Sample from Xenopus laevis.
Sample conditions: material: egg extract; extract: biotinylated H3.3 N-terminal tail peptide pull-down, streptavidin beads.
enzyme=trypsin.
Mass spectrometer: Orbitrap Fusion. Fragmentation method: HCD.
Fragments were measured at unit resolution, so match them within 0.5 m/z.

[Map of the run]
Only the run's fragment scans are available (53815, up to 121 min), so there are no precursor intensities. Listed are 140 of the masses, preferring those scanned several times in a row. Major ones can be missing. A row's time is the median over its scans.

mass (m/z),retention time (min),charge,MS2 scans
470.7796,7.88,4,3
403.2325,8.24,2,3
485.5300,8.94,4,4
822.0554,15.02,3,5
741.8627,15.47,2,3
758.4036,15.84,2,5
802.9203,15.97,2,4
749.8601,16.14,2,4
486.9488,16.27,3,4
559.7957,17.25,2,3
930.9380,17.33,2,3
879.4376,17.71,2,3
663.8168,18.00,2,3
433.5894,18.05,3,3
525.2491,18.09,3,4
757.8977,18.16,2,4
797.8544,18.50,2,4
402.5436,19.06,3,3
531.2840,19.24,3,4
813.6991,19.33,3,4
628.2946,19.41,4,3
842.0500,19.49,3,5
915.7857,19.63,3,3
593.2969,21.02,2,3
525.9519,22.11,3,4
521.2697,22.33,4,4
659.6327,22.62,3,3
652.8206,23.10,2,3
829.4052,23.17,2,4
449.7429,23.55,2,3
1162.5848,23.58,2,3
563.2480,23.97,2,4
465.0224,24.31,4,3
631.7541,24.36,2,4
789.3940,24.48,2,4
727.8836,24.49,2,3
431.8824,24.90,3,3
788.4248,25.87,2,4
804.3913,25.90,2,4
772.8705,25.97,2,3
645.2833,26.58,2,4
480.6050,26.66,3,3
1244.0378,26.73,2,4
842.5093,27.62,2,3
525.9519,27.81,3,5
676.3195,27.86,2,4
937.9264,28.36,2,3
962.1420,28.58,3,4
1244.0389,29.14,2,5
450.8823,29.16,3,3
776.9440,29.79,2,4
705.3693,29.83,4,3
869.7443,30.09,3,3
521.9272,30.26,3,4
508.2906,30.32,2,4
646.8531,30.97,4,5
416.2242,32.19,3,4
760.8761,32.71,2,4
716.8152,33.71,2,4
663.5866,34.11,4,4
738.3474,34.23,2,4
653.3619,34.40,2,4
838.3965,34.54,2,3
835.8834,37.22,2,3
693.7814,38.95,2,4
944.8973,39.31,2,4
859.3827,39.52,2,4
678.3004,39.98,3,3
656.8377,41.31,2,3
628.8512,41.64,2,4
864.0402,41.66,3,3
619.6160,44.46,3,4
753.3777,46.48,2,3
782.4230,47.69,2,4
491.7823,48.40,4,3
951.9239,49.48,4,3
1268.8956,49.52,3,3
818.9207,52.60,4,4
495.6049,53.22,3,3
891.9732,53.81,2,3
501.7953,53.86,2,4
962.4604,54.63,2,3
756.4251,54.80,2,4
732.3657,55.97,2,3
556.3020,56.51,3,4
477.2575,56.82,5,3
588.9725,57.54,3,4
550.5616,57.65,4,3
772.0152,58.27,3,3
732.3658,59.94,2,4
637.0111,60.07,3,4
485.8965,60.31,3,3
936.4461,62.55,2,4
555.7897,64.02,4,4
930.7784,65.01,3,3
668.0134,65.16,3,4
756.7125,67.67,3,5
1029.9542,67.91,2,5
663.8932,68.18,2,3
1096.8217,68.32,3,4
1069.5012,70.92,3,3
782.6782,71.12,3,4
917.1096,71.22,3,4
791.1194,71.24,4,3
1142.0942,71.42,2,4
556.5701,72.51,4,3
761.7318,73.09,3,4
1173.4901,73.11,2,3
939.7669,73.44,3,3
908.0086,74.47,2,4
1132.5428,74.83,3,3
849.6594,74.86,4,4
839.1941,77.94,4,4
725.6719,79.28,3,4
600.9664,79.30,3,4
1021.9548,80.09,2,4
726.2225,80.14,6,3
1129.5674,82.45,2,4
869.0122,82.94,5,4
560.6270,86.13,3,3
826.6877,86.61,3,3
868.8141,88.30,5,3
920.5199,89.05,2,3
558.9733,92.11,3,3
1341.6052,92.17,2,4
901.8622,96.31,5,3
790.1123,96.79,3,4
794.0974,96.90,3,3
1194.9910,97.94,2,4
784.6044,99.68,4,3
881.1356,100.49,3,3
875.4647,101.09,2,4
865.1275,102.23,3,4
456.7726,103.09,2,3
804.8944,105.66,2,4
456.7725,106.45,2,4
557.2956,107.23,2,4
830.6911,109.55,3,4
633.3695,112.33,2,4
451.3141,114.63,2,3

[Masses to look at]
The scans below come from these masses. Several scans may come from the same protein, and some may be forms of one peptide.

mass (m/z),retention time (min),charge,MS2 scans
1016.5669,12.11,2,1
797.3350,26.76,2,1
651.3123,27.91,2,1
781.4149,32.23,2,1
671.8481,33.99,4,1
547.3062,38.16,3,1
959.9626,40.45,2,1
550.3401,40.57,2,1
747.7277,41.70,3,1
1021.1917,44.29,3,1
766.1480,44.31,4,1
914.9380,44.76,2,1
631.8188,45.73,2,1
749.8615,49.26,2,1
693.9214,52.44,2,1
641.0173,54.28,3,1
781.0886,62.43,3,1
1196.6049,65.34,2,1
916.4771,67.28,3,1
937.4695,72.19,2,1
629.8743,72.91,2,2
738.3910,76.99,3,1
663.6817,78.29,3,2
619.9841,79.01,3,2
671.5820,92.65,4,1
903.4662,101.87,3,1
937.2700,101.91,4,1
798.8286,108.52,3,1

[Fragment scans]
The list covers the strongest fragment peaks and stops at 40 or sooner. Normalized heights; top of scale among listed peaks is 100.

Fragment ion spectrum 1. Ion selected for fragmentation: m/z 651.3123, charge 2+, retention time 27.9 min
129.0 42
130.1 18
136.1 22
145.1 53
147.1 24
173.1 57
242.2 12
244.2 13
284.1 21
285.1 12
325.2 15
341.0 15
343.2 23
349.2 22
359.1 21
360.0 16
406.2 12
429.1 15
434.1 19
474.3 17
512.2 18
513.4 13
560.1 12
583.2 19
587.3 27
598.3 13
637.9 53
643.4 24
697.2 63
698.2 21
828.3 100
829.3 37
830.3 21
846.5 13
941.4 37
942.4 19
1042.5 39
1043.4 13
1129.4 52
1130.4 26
Fragment matches: 349.2 is y3, 512.2 is y4, 583.2 is y5, 697.2 is y6, 828.3 is y7, 941.4 is y8, 1042.5 is y9, 1129.4 is y10, 173.1 is b2, 474.3 is b5, 242.2 is b3-H2O, 343.2 is b4-H2O, 587.3 is b6-H2O, 145.1 is a2, 136.1 is imm(Y), 698.2 is y6 M+1, 829.3 is y7 M+1, 942.4 is y8 M+1, 1043.4 is y9 M+1, 1130.4 is y10 M+1
Hits:
* TASTLMNAYSSR, probability 99%

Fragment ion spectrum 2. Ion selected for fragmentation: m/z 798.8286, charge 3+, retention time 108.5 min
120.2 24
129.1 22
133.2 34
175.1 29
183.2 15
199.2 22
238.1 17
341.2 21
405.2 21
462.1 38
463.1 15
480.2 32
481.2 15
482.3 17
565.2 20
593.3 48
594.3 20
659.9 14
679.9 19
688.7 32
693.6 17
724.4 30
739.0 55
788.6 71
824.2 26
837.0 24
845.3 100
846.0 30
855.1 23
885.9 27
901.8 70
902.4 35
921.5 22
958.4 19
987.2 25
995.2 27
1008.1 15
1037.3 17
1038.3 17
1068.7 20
Fragment matches: 175.1 is y1, 659.9 is y11^2, 688.7 is y12^2, 739.0 is y13^2, 788.6 is y14^2, 845.3 is y15^2, 901.8 is y16^2, 958.4 is y17^2, 1037.3 is y19^2, 724.4 is y20^3, 480.2 is b5, 593.3 is b6, 405.2 is b4-H2O, 594.3 is b6 M+1
Hits:
* (pyro)-QLPTGLLLVTGPLAINRIPLRR, probability 90%

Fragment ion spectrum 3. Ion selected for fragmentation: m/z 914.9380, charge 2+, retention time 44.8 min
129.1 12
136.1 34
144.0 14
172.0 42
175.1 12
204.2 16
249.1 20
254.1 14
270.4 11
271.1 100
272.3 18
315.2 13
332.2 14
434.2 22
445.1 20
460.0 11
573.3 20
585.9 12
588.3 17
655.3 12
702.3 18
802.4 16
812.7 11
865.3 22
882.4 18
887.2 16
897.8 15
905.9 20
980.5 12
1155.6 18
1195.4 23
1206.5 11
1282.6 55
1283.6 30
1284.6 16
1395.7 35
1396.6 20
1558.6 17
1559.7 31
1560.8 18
Fragment matches: 204.2 is y2, 332.2 is y3, 445.1 is y4, 573.3 is y5, 702.3 is y6, 865.3 is y7, 1195.4 is y10, 1282.6 is y11, 1395.7 is y12, 1558.6 is y13, 172.0 is b2, 271.1 is b3, 434.2 is b4, 129.1 is y1-H2O, 315.2 is y3-NH3, 254.1 is b3-NH3, 144.0 is a2, 905.9 is p-H2O^2, 136.1 is imm(Y), 1283.6 is y11 M+1, 1396.6 is y12 M+1
Hits:
* NGVYLSSENYEQLQGK, probability 99%

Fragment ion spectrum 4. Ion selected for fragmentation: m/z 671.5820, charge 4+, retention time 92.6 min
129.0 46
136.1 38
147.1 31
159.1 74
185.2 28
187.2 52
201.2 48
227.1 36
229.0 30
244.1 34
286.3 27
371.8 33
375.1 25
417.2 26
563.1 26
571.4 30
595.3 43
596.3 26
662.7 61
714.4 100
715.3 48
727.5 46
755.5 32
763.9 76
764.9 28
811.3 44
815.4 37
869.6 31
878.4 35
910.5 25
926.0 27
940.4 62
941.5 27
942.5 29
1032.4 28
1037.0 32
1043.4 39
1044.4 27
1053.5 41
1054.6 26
Fragment matches: 147.1 is y1, 595.3 is y5, 811.3 is y7, 940.4 is y8, 1053.5 is y9, 563.1 is y10^2, 714.4 is y13^2, 763.9 is y14^2, 878.4 is y16^2, 187.2 is b2, 244.1 is b3, 1043.4 is b10, 129.0 is y1-H2O, 910.5 is b9-H2O, 159.1 is a2, 815.4 is b8 or b16^2, 941.5 is y8 M+1, 1044.4 is b10 M+1, 1054.6 is y9 M+1
Hits:
* SVGSLQQDLDLVSSEAIECISSHHK isolated at M+1, probability 99%

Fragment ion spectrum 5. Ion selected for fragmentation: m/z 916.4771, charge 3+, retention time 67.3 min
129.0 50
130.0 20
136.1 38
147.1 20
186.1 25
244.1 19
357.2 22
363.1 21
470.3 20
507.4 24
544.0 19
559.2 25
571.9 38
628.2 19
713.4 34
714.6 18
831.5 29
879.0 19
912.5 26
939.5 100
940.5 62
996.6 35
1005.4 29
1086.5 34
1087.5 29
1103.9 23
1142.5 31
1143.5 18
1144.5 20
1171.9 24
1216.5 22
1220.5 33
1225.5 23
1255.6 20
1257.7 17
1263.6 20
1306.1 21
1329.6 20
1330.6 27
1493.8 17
Fragment matches: 147.1 is y1, 713.4 is y6, 939.5 is y8, 470.3 is y8^2, 1086.5 is y9, 544.0 is y9^2, 1329.6 is y11, 1225.5 is y20^2, 186.1 is b2, 507.4 is b9^2, 1142.5 is b10, 571.9 is b10^2, 1255.6 is b11, 628.2 is b11^2, 831.5 is b14^2, 129.0 is y1-H2O, 244.1 is y2-H2O, 357.2 is y6^2 or y3-H2O, 1216.5 is y20-NH3^2 or y20-H2O^2, 136.1 is imm(Y), 714.6 is y6 M+1, 940.5 is y8 M+1, 1087.5 is y9 M+1, 1143.5 is b10 M+1
Hits:
* NALKQETEVELYNEFPEPIKLDK, probability 90%

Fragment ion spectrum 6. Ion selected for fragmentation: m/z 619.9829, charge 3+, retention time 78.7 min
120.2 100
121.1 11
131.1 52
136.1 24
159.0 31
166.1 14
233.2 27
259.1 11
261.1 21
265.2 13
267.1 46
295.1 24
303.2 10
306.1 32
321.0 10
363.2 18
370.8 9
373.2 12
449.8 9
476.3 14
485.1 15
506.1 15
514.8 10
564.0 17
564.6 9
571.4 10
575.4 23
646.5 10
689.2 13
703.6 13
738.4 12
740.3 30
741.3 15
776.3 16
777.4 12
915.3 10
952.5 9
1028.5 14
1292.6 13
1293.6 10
Fragment matches: 166.1 is y1, 265.2 is y2, 506.1 is y4, 740.3 is y6, 370.8 is y6^2, 1292.6 is y11, 703.6 is y12^2, 159.0 is b2, 306.1 is b3, 131.1 is a2, 120.2 is imm(F), 136.1 is imm(Y), 741.3 is y6 M+1, 1293.6 is y11 M+1
Hits:
* SAFFLSNGMYPHKLVF, probability 99%

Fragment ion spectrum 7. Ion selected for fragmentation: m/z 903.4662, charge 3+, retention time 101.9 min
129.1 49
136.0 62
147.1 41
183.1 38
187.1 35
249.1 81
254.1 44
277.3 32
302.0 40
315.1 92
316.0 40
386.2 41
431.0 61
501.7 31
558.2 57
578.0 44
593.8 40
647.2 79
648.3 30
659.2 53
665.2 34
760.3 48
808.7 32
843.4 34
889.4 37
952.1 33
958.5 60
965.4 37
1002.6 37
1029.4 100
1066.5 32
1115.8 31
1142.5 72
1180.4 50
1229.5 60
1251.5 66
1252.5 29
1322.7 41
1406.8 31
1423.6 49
Fragment matches: 147.1 is y1, 648.3 is y6, 965.4 is y9, 1066.5 is y10, 1180.4 is y11, 1251.5 is y12, 1322.7 is y13, 1423.6 is y14, 277.3 is b2, 889.4 is b8, 1002.6 is b9, 129.1 is y1-H2O, 249.1 is a2, 558.2 is b5-NH3 or b10^2, 136.0 is imm(Y), 1252.5 is y12 M+1
Hits:
* YISNPNSIILAVTAANTDMATSEALK, probability 90%

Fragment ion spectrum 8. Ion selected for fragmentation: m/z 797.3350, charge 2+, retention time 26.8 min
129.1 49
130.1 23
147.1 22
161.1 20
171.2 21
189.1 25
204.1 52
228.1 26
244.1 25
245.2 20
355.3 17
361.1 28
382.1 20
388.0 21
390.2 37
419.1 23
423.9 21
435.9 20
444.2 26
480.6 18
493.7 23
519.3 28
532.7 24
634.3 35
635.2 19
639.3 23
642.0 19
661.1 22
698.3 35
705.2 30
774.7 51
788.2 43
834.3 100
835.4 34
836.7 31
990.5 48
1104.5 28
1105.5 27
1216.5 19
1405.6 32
Fragment matches: 147.1 is y1, 204.1 is y2, 390.2 is y3, 519.3 is y4, 634.3 is y5, 705.2 is y6, 834.3 is y7, 990.5 is y9, 1104.5 is y10, 1405.6 is y13, 189.1 is b2, 361.1 is b4, 661.1 is b7, 129.1 is y1-H2O, 1216.5 is y11-NH3, 171.2 is b2-H2O, 228.1 is b3-H2O, 161.1 is a2, 788.2 is p-H2O^2, 635.2 is y5 M+1, 835.4 is y7 M+1
Hits:
* TSGDENGVEADEWGK, probability 99%

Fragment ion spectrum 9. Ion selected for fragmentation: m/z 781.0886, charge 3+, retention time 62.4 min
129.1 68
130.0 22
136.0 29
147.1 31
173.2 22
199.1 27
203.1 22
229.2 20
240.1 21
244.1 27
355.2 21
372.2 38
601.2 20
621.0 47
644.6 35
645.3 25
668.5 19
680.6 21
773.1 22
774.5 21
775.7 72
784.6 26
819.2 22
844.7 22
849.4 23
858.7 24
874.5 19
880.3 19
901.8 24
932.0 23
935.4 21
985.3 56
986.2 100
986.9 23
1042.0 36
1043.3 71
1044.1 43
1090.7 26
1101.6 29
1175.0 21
Fragment matches: 147.1 is y1, 621.0 is y11^2, 784.6 is y14^2, 901.8 is y16^2, 985.3 is y18^2, 1043.3 is y19^2, 372.2 is b3, 774.5 is b7, 1101.6 is b10, 1042.0 is b19^2, 240.1 is b2-NH3, 355.2 is b3-NH3, 229.2 is a2, 129.1 is y1-H2O or b2^2, 849.4 is y15-NH3^2 or y15-H2O^2
Hits:
* KQDPASFVLDTPREVINGNIK, probability 90%

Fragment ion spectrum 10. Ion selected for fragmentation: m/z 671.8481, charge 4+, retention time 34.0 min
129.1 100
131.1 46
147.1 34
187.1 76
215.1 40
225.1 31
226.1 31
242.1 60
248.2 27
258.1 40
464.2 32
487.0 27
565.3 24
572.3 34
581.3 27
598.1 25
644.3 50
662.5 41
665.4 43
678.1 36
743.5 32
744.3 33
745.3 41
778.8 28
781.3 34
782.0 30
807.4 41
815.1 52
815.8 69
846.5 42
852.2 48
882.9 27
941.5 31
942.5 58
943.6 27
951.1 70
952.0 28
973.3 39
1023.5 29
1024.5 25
Fragment matches: 147.1 is y1, 248.2 is y2, 464.2 is y4, 565.3 is y5, 807.4 is y7, 1023.5 is y9, 951.1 is y16^2, 815.1 is y21^3, 242.1 is b2, 129.1 is y1-H2O, 225.1 is b2-NH3
Hits:
* LQTLSQIHIKQQDQSEEITSETK, probability 99%

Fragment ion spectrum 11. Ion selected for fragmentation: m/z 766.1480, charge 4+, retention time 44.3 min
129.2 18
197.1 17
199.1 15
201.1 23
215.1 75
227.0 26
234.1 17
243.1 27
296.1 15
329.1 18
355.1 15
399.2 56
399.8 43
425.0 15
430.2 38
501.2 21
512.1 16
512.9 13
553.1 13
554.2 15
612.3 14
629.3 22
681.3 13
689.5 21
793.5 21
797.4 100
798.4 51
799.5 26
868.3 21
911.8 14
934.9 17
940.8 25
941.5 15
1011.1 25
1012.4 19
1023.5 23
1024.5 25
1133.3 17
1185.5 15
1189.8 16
Fragment matches: 234.1 is y2, 430.2 is y4, 501.2 is y5, 629.3 is y6, 797.4 is y8, 399.2 is y8^2, 1023.5 is y10, 689.5 is y14^2, 1189.8 is y24^2, 793.5 is y24^3, 940.8 is y28^3, 243.1 is b2, 1133.3 is b22^2, 129.2 is y1-H2O, 296.1 is b3-H2O, 554.2 is b5-NH3, 1024.5 is b10-H2O, 215.1 is a2, 798.4 is y8 M+1
Hits:
* ELAEQLGLSTADKEKAPGAEPEPAQAPVSK, probability 90%

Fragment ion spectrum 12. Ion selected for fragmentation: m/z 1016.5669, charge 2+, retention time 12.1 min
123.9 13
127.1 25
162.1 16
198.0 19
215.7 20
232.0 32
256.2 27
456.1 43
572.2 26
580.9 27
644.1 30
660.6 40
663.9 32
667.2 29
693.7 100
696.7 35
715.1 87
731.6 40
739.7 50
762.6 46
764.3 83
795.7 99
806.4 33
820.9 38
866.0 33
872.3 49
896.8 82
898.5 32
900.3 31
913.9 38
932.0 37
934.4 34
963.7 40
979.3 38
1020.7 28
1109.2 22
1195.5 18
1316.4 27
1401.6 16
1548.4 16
Fragment matches: no ion series assigned
Hits: not identified

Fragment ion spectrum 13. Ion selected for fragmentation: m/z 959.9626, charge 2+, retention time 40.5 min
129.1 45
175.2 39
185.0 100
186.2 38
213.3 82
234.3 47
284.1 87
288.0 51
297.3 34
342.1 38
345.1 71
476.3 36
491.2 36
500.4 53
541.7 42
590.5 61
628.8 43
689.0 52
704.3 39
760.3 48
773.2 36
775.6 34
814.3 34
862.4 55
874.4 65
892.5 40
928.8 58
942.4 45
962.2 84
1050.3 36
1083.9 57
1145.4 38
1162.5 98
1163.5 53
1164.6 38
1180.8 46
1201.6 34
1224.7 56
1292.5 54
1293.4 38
Fragment matches: 234.3 is y2, 590.5 is y5, 704.3 is y6, 1162.5 is y10, 213.3 is b2, 284.1 is b3, 500.4 is b5, 129.1 is y1-H2O, 1163.5 is y10 M+1
Hits:
* LVAESQECQNLNDQLSK, probability 99%

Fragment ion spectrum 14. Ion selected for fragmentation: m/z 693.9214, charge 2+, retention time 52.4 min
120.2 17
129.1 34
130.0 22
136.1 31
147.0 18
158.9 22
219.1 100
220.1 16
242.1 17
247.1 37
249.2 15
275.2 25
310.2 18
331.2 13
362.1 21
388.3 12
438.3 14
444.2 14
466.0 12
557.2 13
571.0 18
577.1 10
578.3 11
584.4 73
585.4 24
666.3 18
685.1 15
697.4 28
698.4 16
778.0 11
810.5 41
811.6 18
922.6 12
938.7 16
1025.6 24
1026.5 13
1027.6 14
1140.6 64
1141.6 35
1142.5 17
Fragment matches: 147.0 is y1, 275.2 is y2, 388.3 is y3, 584.4 is y5, 697.4 is y6, 810.5 is y7, 938.7 is y8, 1025.6 is y9, 1140.6 is y10, 571.0 is y10^2, 247.1 is b2, 362.1 is b3, 577.1 is b5, 129.1 is y1-H2O, 219.1 is a2, 685.1 is p-H2O^2, 585.4 is y5 M+1, 698.4 is y6 M+1, 811.6 is y7 M+1, 1026.5 is y9 M+1, 1141.6 is y10 M+1
Hits:
* FVDSQLLPVIKK, probability 99%

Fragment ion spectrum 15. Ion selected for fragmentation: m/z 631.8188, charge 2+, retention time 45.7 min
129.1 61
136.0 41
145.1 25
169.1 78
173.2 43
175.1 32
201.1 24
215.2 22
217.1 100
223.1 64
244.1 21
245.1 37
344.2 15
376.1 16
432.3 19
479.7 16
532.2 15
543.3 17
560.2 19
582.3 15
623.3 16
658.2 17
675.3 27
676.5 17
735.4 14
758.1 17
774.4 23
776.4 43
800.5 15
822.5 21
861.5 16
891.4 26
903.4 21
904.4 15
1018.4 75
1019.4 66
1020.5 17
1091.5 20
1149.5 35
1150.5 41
Fragment matches: 432.3 is y4, 560.2 is y5, 675.3 is y6, 774.4 is y7, 903.4 is y8, 1018.4 is y9, 1149.5 is y10, 245.1 is b2, 344.2 is y3-NH3, 543.3 is y5-NH3, 658.2 is y6-NH3, 217.1 is a2, 904.4 is y8 M+1
Hits:
* IMDEVDQALTK, probability 99%

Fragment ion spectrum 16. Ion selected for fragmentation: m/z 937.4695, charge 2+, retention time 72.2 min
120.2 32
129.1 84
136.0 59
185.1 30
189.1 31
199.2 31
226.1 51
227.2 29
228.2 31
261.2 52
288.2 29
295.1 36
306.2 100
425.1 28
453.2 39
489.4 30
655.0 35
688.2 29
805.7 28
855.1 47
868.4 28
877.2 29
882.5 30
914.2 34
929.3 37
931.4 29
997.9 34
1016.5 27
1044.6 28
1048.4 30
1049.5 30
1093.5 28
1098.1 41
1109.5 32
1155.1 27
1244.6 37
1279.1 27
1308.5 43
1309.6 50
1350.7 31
Fragment matches: 1308.5 is y11, 655.0 is y11^2, 306.2 is b3, 453.2 is b4, 805.7 is b14^2, 855.1 is b15^2, 288.2 is b3-H2O, 425.1 is a4, 929.3 is p-NH3^2, 120.2 is imm(F), 136.0 is imm(Y)
Hits:
* SAFFLSNGM(ox)YPHKLVF, probability 90%

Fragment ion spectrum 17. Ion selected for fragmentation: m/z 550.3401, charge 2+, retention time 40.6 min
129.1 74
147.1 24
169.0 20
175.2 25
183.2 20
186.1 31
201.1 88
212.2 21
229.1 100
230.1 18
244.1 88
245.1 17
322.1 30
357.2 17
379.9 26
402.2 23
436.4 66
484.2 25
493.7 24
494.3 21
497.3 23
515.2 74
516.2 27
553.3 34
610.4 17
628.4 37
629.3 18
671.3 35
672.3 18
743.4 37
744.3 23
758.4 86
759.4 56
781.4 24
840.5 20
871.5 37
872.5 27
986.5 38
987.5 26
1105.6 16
Fragment matches: 147.1 is y1, 244.1 is y2, 357.2 is y3, 671.3 is y6, 758.4 is y7, 379.9 is y7^2, 871.5 is y8, 436.4 is y8^2, 986.5 is y9, 493.7 is y9^2, 229.1 is b2, 516.2 is b5, 743.4 is b7, 129.1 is y1-H2O, 201.1 is a2, 672.3 is y6 M+1, 744.3 is b7 M+1, 987.5 is y9 M+1
Hits:
* IDISSVKIPK, probability 99%

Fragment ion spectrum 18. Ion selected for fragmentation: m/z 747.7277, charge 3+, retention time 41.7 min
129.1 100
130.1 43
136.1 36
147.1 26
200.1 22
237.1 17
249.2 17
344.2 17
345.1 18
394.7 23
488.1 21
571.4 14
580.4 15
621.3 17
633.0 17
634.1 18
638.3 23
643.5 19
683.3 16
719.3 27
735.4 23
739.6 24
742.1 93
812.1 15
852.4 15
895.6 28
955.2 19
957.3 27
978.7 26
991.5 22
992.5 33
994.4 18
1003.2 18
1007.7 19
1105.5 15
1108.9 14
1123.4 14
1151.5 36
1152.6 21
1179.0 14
Fragment matches: 147.1 is y1, 991.5 is y9, 895.6 is y16^2, 1007.7 is y18^2, 638.3 is b6, 633.0 is b17^3, 129.1 is y1-H2O, 955.2 is y17-H2O^2, 621.3 is b6-NH3, 992.5 is b9-NH3, 200.1 is a2 or y2-H2O, 852.4 is y15^2 or b15-H2O^2, 742.1 is p-H2O^3
Hits:
* QVSHSVEEILKQETLSSQAK, probability 90%

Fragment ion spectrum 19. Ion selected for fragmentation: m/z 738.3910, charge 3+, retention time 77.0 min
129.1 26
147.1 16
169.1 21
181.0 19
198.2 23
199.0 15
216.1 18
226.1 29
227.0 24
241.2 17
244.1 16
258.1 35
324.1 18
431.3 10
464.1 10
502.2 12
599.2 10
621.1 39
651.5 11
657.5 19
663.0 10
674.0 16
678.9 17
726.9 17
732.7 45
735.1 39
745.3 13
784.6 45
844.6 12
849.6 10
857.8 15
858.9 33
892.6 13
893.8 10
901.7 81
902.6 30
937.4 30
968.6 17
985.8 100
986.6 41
Compared with scan 9, the neutral mass is about 128.09 Da lighter. Recurring here: that scan's y1, y11^2, y14^2, y16^2 and y18^2. Shifted by that mass: scan 9's b3 to 244.1 (b2 here).
Fragment matches: 147.1 is y1, 431.3 is y4, 621.1 is y11^2, 735.1 is y13^2, 784.6 is y14^2, 857.8 is y15^2, 901.7 is y16^2, 937.4 is y17^2, 985.8 is y18^2, 657.5 is y18^3, 244.1 is b2, 745.3 is b7, 129.1 is y1-H2O, 226.1 is b2-H2O, 324.1 is b3-NH3, 968.6 is b18-H2O^2, 216.1 is a2 or y4^2, 732.7 is p-H2O^3
Hits:
* QDPASFVLDTPREVINGNIK, probability 98%

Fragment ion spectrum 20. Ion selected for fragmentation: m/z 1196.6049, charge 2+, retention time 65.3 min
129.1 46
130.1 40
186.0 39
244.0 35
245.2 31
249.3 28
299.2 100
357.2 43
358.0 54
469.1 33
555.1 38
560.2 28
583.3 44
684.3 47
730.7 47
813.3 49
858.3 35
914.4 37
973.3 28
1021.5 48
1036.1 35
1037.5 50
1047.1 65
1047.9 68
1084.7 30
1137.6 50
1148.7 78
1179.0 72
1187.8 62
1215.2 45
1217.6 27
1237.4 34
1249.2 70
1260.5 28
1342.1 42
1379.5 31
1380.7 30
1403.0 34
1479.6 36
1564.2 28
Fragment matches: 357.2 is y3, 583.3 is y5, 973.3 is y8, 1047.1 is y17^2, 186.0 is b2, 299.2 is b3, 555.1 is b5, 684.3 is b6, 914.4 is b8, 129.1 is y1-H2O
Hits:
* NALKQETEVELYNEFPEPIK isolated at M+1, probability 50%
* NALKQETEVELYN(deam)EFPEPIK, probability 30%

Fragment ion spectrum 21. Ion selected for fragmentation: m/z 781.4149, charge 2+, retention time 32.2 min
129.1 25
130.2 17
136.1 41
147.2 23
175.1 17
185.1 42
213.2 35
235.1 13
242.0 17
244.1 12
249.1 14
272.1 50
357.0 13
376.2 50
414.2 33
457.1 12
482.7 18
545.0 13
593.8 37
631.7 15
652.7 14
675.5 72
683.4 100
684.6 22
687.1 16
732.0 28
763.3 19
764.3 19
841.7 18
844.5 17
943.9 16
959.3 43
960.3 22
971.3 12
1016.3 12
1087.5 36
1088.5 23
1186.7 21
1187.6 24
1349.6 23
Fragment matches: 175.1 is y1, 272.1 is y2, 844.5 is y7, 959.3 is y8, 1087.5 is y9, 1186.7 is y10, 593.8 is y10^2, 1349.6 is y11, 675.5 is y11^2, 732.0 is y12^2, 213.2 is b2, 376.2 is b3, 185.1 is a2, 136.1 is imm(Y), 960.3 is y8 M+1, 1088.5 is y9 M+1
Hits:
* VLYVQDSLKDEPR, probability 99%

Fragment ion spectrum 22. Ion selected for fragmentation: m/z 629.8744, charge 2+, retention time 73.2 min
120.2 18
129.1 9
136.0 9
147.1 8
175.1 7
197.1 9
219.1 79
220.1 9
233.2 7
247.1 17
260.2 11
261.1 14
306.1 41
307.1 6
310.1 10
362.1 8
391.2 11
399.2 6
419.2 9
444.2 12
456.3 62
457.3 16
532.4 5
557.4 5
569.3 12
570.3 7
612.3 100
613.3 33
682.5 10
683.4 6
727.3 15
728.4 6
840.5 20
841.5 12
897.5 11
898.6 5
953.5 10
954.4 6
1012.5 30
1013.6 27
Against scan 14, this peptide measures about 128.09 Da lighter. Shared peaks include that scan's b2, b3 and y1. Shifted by that mass: that scan's y3 to 260.2 (y2 here), y5 to 456.3 (y4 here), y6 to 569.3 (y5 here), y7 to 682.5 (y6 here), y9 to 897.5 (y8 here).
Fragment matches: 147.1 is y1, 260.2 is y2, 456.3 is y4, 569.3 is y5, 682.5 is y6, 897.5 is y8, 1012.5 is y9, 247.1 is b2, 362.1 is b3, 129.1 is y1-H2O, 219.1 is a2, 457.3 is y4 M+1, 898.6 is y8 M+1
Hits:
* FVDSQLLPVIK, probability 99%

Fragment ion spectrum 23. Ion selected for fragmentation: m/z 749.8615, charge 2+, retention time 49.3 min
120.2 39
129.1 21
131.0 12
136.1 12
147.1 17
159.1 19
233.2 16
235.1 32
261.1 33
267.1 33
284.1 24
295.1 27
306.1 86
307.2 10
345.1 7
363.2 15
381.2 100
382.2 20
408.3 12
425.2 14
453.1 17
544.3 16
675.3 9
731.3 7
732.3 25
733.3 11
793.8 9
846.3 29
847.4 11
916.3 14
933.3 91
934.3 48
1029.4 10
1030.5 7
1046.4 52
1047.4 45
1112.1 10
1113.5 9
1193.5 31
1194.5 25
Compared with scan 6, the neutral mass is about 359.22 Da lighter. Shared peaks include that scan's b2 and b3. Shifted by that mass: that scan's y4 to 147.1 (y1 here), y6 to 381.2 (y3 here), y11 to 933.3 (y8 here).
Fragment matches: 147.1 is y1, 284.1 is y2, 381.2 is y3, 544.3 is y4, 675.3 is y5, 732.3 is y6, 846.3 is y7, 933.3 is y8, 1046.4 is y9, 1193.5 is y10, 159.1 is b2, 306.1 is b3, 453.1 is b4, 129.1 is y1-H2O, 363.2 is y3-H2O, 916.3 is y8-NH3, 1029.4 is y9-NH3, 131.0 is a2, 425.2 is a4, 120.2 is imm(F), 136.1 is imm(Y), 382.2 is y3 M+1, 733.3 is y6 M+1, 847.4 is y7 M+1, 934.3 is y8 M+1, 1030.5 is y9-NH3 M+1, 1194.5 is y10 M+1
Hits:
* SAFFLSNGMYPHK, probability 99%

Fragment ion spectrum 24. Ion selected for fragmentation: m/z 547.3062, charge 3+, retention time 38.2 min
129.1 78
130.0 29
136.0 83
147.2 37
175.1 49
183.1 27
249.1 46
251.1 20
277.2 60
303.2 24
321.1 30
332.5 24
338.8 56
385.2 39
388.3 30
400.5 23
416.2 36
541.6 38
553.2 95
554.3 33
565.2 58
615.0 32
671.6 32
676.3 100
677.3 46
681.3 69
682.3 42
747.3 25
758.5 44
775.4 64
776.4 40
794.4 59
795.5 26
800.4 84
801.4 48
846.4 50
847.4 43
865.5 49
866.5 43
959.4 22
Fragment matches: 175.1 is y1, 303.2 is y2, 416.2 is y3, 553.2 is y4, 277.2 is y4^2, 681.3 is y5, 794.4 is y6, 865.5 is y7, 385.2 is b3, 676.3 is b5, 338.8 is b5^2, 775.4 is b6, 388.3 is b6^2, 846.4 is b7, 959.4 is b8, 129.1 is a1, 541.6 is p-H2O^3, 136.0 is imm(Y), 554.3 is y4 M+1, 677.3 is b5 M+1, 776.4 is b6 M+1, 795.5 is y6 M+1
Hits:
* RLDYQVALQHLQR, probability 99%

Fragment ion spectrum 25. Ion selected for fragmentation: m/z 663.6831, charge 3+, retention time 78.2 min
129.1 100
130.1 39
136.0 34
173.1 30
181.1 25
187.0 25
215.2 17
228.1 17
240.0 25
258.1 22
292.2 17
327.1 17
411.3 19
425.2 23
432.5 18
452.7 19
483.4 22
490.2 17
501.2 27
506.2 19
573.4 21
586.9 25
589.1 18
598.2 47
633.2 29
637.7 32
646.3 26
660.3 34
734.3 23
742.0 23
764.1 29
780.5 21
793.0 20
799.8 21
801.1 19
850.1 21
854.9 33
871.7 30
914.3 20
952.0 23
Fragment matches: no ion series assigned
Hits: none found

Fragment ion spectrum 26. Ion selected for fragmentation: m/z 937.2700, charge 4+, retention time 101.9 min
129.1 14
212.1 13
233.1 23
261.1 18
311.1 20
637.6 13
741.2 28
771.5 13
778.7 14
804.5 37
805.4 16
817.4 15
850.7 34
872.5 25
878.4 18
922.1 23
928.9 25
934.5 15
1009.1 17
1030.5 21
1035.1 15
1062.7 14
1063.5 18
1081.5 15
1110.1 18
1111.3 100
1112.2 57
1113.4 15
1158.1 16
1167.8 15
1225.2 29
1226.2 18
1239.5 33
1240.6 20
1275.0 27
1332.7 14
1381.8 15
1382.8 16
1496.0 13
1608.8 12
Fragment matches: 771.5 is y6, 1239.5 is y10, 804.5 is y14^2, 1062.7 is y19^2, 741.2 is y20^3, 778.7 is y21^3, 1225.2 is y22^2, 1275.0 is y23^2, 1381.8 is y25^2, 1063.5 is y29^3, 261.1 is b2, 233.1 is a2, 1111.3 is y20^2 or y9, 1167.8 is y21^2 or b22^2, 1240.6 is y10 M+1
Hits:
* IFSPNVVNLTLVDLPGMTKVPVGDQPKDIEIQIR, probability 90%

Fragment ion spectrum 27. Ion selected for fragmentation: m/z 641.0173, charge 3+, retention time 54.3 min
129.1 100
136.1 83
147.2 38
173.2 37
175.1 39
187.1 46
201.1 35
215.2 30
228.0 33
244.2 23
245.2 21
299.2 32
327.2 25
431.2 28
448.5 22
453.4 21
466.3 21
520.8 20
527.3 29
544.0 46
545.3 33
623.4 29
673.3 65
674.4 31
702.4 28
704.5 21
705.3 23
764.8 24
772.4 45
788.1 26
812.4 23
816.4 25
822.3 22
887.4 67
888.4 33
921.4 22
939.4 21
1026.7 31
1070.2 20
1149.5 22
Fragment matches: 175.1 is y1, 431.2 is y3, 673.3 is y5, 772.4 is y6, 887.4 is y7, 228.0 is b2, 327.2 is b3, 527.3 is b5, 921.4 is b9, 1149.5 is b11, 816.4 is b8-H2O, 299.2 is a3, 136.1 is imm(Y), 674.4 is y5 M+1, 888.4 is y7 M+1
Hits:
* KVVSIYGSSIDVELQQR, probability 99%

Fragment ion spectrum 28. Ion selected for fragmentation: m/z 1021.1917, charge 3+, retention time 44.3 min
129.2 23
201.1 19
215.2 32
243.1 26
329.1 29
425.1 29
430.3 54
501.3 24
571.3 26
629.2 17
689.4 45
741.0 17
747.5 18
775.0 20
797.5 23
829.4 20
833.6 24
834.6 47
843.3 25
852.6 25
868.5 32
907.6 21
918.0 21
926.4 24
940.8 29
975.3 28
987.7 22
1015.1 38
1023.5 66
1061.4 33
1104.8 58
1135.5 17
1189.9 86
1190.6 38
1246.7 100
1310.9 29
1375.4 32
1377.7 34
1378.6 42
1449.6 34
The same neutral mass as scan 11, at another charge and at about the same time. Recurring here: that scan's y4, y5, y6, y8, y10, y14^2, y24^2 and y28^3.
Fragment matches: 430.3 is y4, 501.3 is y5, 629.2 is y6, 797.5 is y8, 926.4 is y9, 1023.5 is y10, 1377.7 is y14, 689.4 is y14^2, 918.0 is y18^2, 975.3 is y19^2, 1061.4 is y21^2, 1104.8 is y22^2, 1189.9 is y24^2, 940.8 is y28^3, 243.1 is b2, 571.3 is b5, 843.3 is b16^2, 129.2 is y1-H2O, 1135.5 is y11-NH3, 215.2 is a2, 1015.1 is p-H2O^3
Hits:
* ELAEQLGLSTADKEKAPGAEPEPAQAPVSK, probability 99%

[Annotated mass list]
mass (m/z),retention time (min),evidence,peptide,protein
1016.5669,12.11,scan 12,not assigned,-
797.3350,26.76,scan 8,TSGDENGVEADEWGK,a variant or close relative of dnm1l.L
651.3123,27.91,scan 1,TASTLMNAYSSR,kif11-b (or a close relative)
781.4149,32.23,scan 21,VLYVQDSLKDEPR,Prolyl endopeptidase (A0A974CRV8)
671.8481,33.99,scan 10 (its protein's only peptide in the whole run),LQTLSQIHIKQQDQSEEITSETK,dctn3.L (rests on one peptide)
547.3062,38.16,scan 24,RLDYQVALQHLQR,atp5pb.S
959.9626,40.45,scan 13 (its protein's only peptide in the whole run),LVAESQECQNLNDQLSK,Nucleoprotein TPR (A0A974D021) (rests on one peptide)
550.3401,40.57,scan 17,IDISSVKIPK,rpl6.L
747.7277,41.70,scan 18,QVSHSVEEILKQETLSSQAK,kif11-b (or a close relative)
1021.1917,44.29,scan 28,ELAEQLGLSTADKEKAPGAEPEPAQAPVSK,eif3g-b
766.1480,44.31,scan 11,ELAEQLGLSTADKEKAPGAEPEPAQAPVSK,eif3g-b
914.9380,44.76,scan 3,NGVYLSSENYEQLQGK,kif11-b
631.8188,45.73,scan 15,IMDEVDQALTK,kif11-b
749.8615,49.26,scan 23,SAFFLSNGMYPHK,rpl6.L
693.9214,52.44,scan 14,FVDSQLLPVIKK,rpl6.L
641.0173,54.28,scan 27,KVVSIYGSSIDVELQQR,ap1g1.S
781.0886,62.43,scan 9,KQDPASFVLDTPREVINGNIK,eif3g-b
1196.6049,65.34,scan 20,NALKQETEVELYNEFPEPIK isolated at M+1 (uncertain),"rab7a.S, if the peptide is right"
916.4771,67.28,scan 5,NALKQETEVELYNEFPEPIKLDK,rab7a.S
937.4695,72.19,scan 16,SAFFLSNGM(ox)YPHKLVF,rpl6.L
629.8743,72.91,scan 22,FVDSQLLPVIK,rpl6.L
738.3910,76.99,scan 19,QDPASFVLDTPREVINGNIK,eif3g-b
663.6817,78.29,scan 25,not assigned,-
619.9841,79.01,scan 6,SAFFLSNGMYPHKLVF,rpl6.L
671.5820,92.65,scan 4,SVGSLQQDLDLVSSEAIECISSHHK isolated at M+1,kif11-b
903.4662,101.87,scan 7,YISNPNSIILAVTAANTDMATSEALK,dnm1l.L
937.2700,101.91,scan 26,IFSPNVVNLTLVDLPGMTKVPVGDQPKDIEIQIR,dnm1l.L
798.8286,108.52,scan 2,(pyro)-QLPTGLLLVTGPLAINRIPLRR,a variant or close relative of rpl6.L

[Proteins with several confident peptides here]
- Scans 1, 3, 4, 15 and 18: 5 peptides of Kinesin-like protein KIF11-B (kif11-b, P28025). These scans cover residues 223-234, 396-411, 599-618, 757-781 and 1048-1058 of its 1067 residues. 2 of the peptides could also come from a close relative.
- Scans 2, 6, 14, 16, 17, 22 and 23: 6 peptides of 60S ribosomal protein L6 (rpl6.L, A0A1L8I1W4) or of its close relatives.
- Scans 7, 8 and 26: 3 peptides of Dynamin-1-like protein (dnm1l.L, A0A8J1MGP2) or of its close relatives.
- Scans 9, 11, 19 and 28: 3 peptides of Eukaryotic translation initiation factor 3 subunit G-B (eif3g-b, Q641B2). These scans cover residues 32-52 and 168-197 of its 308 residues.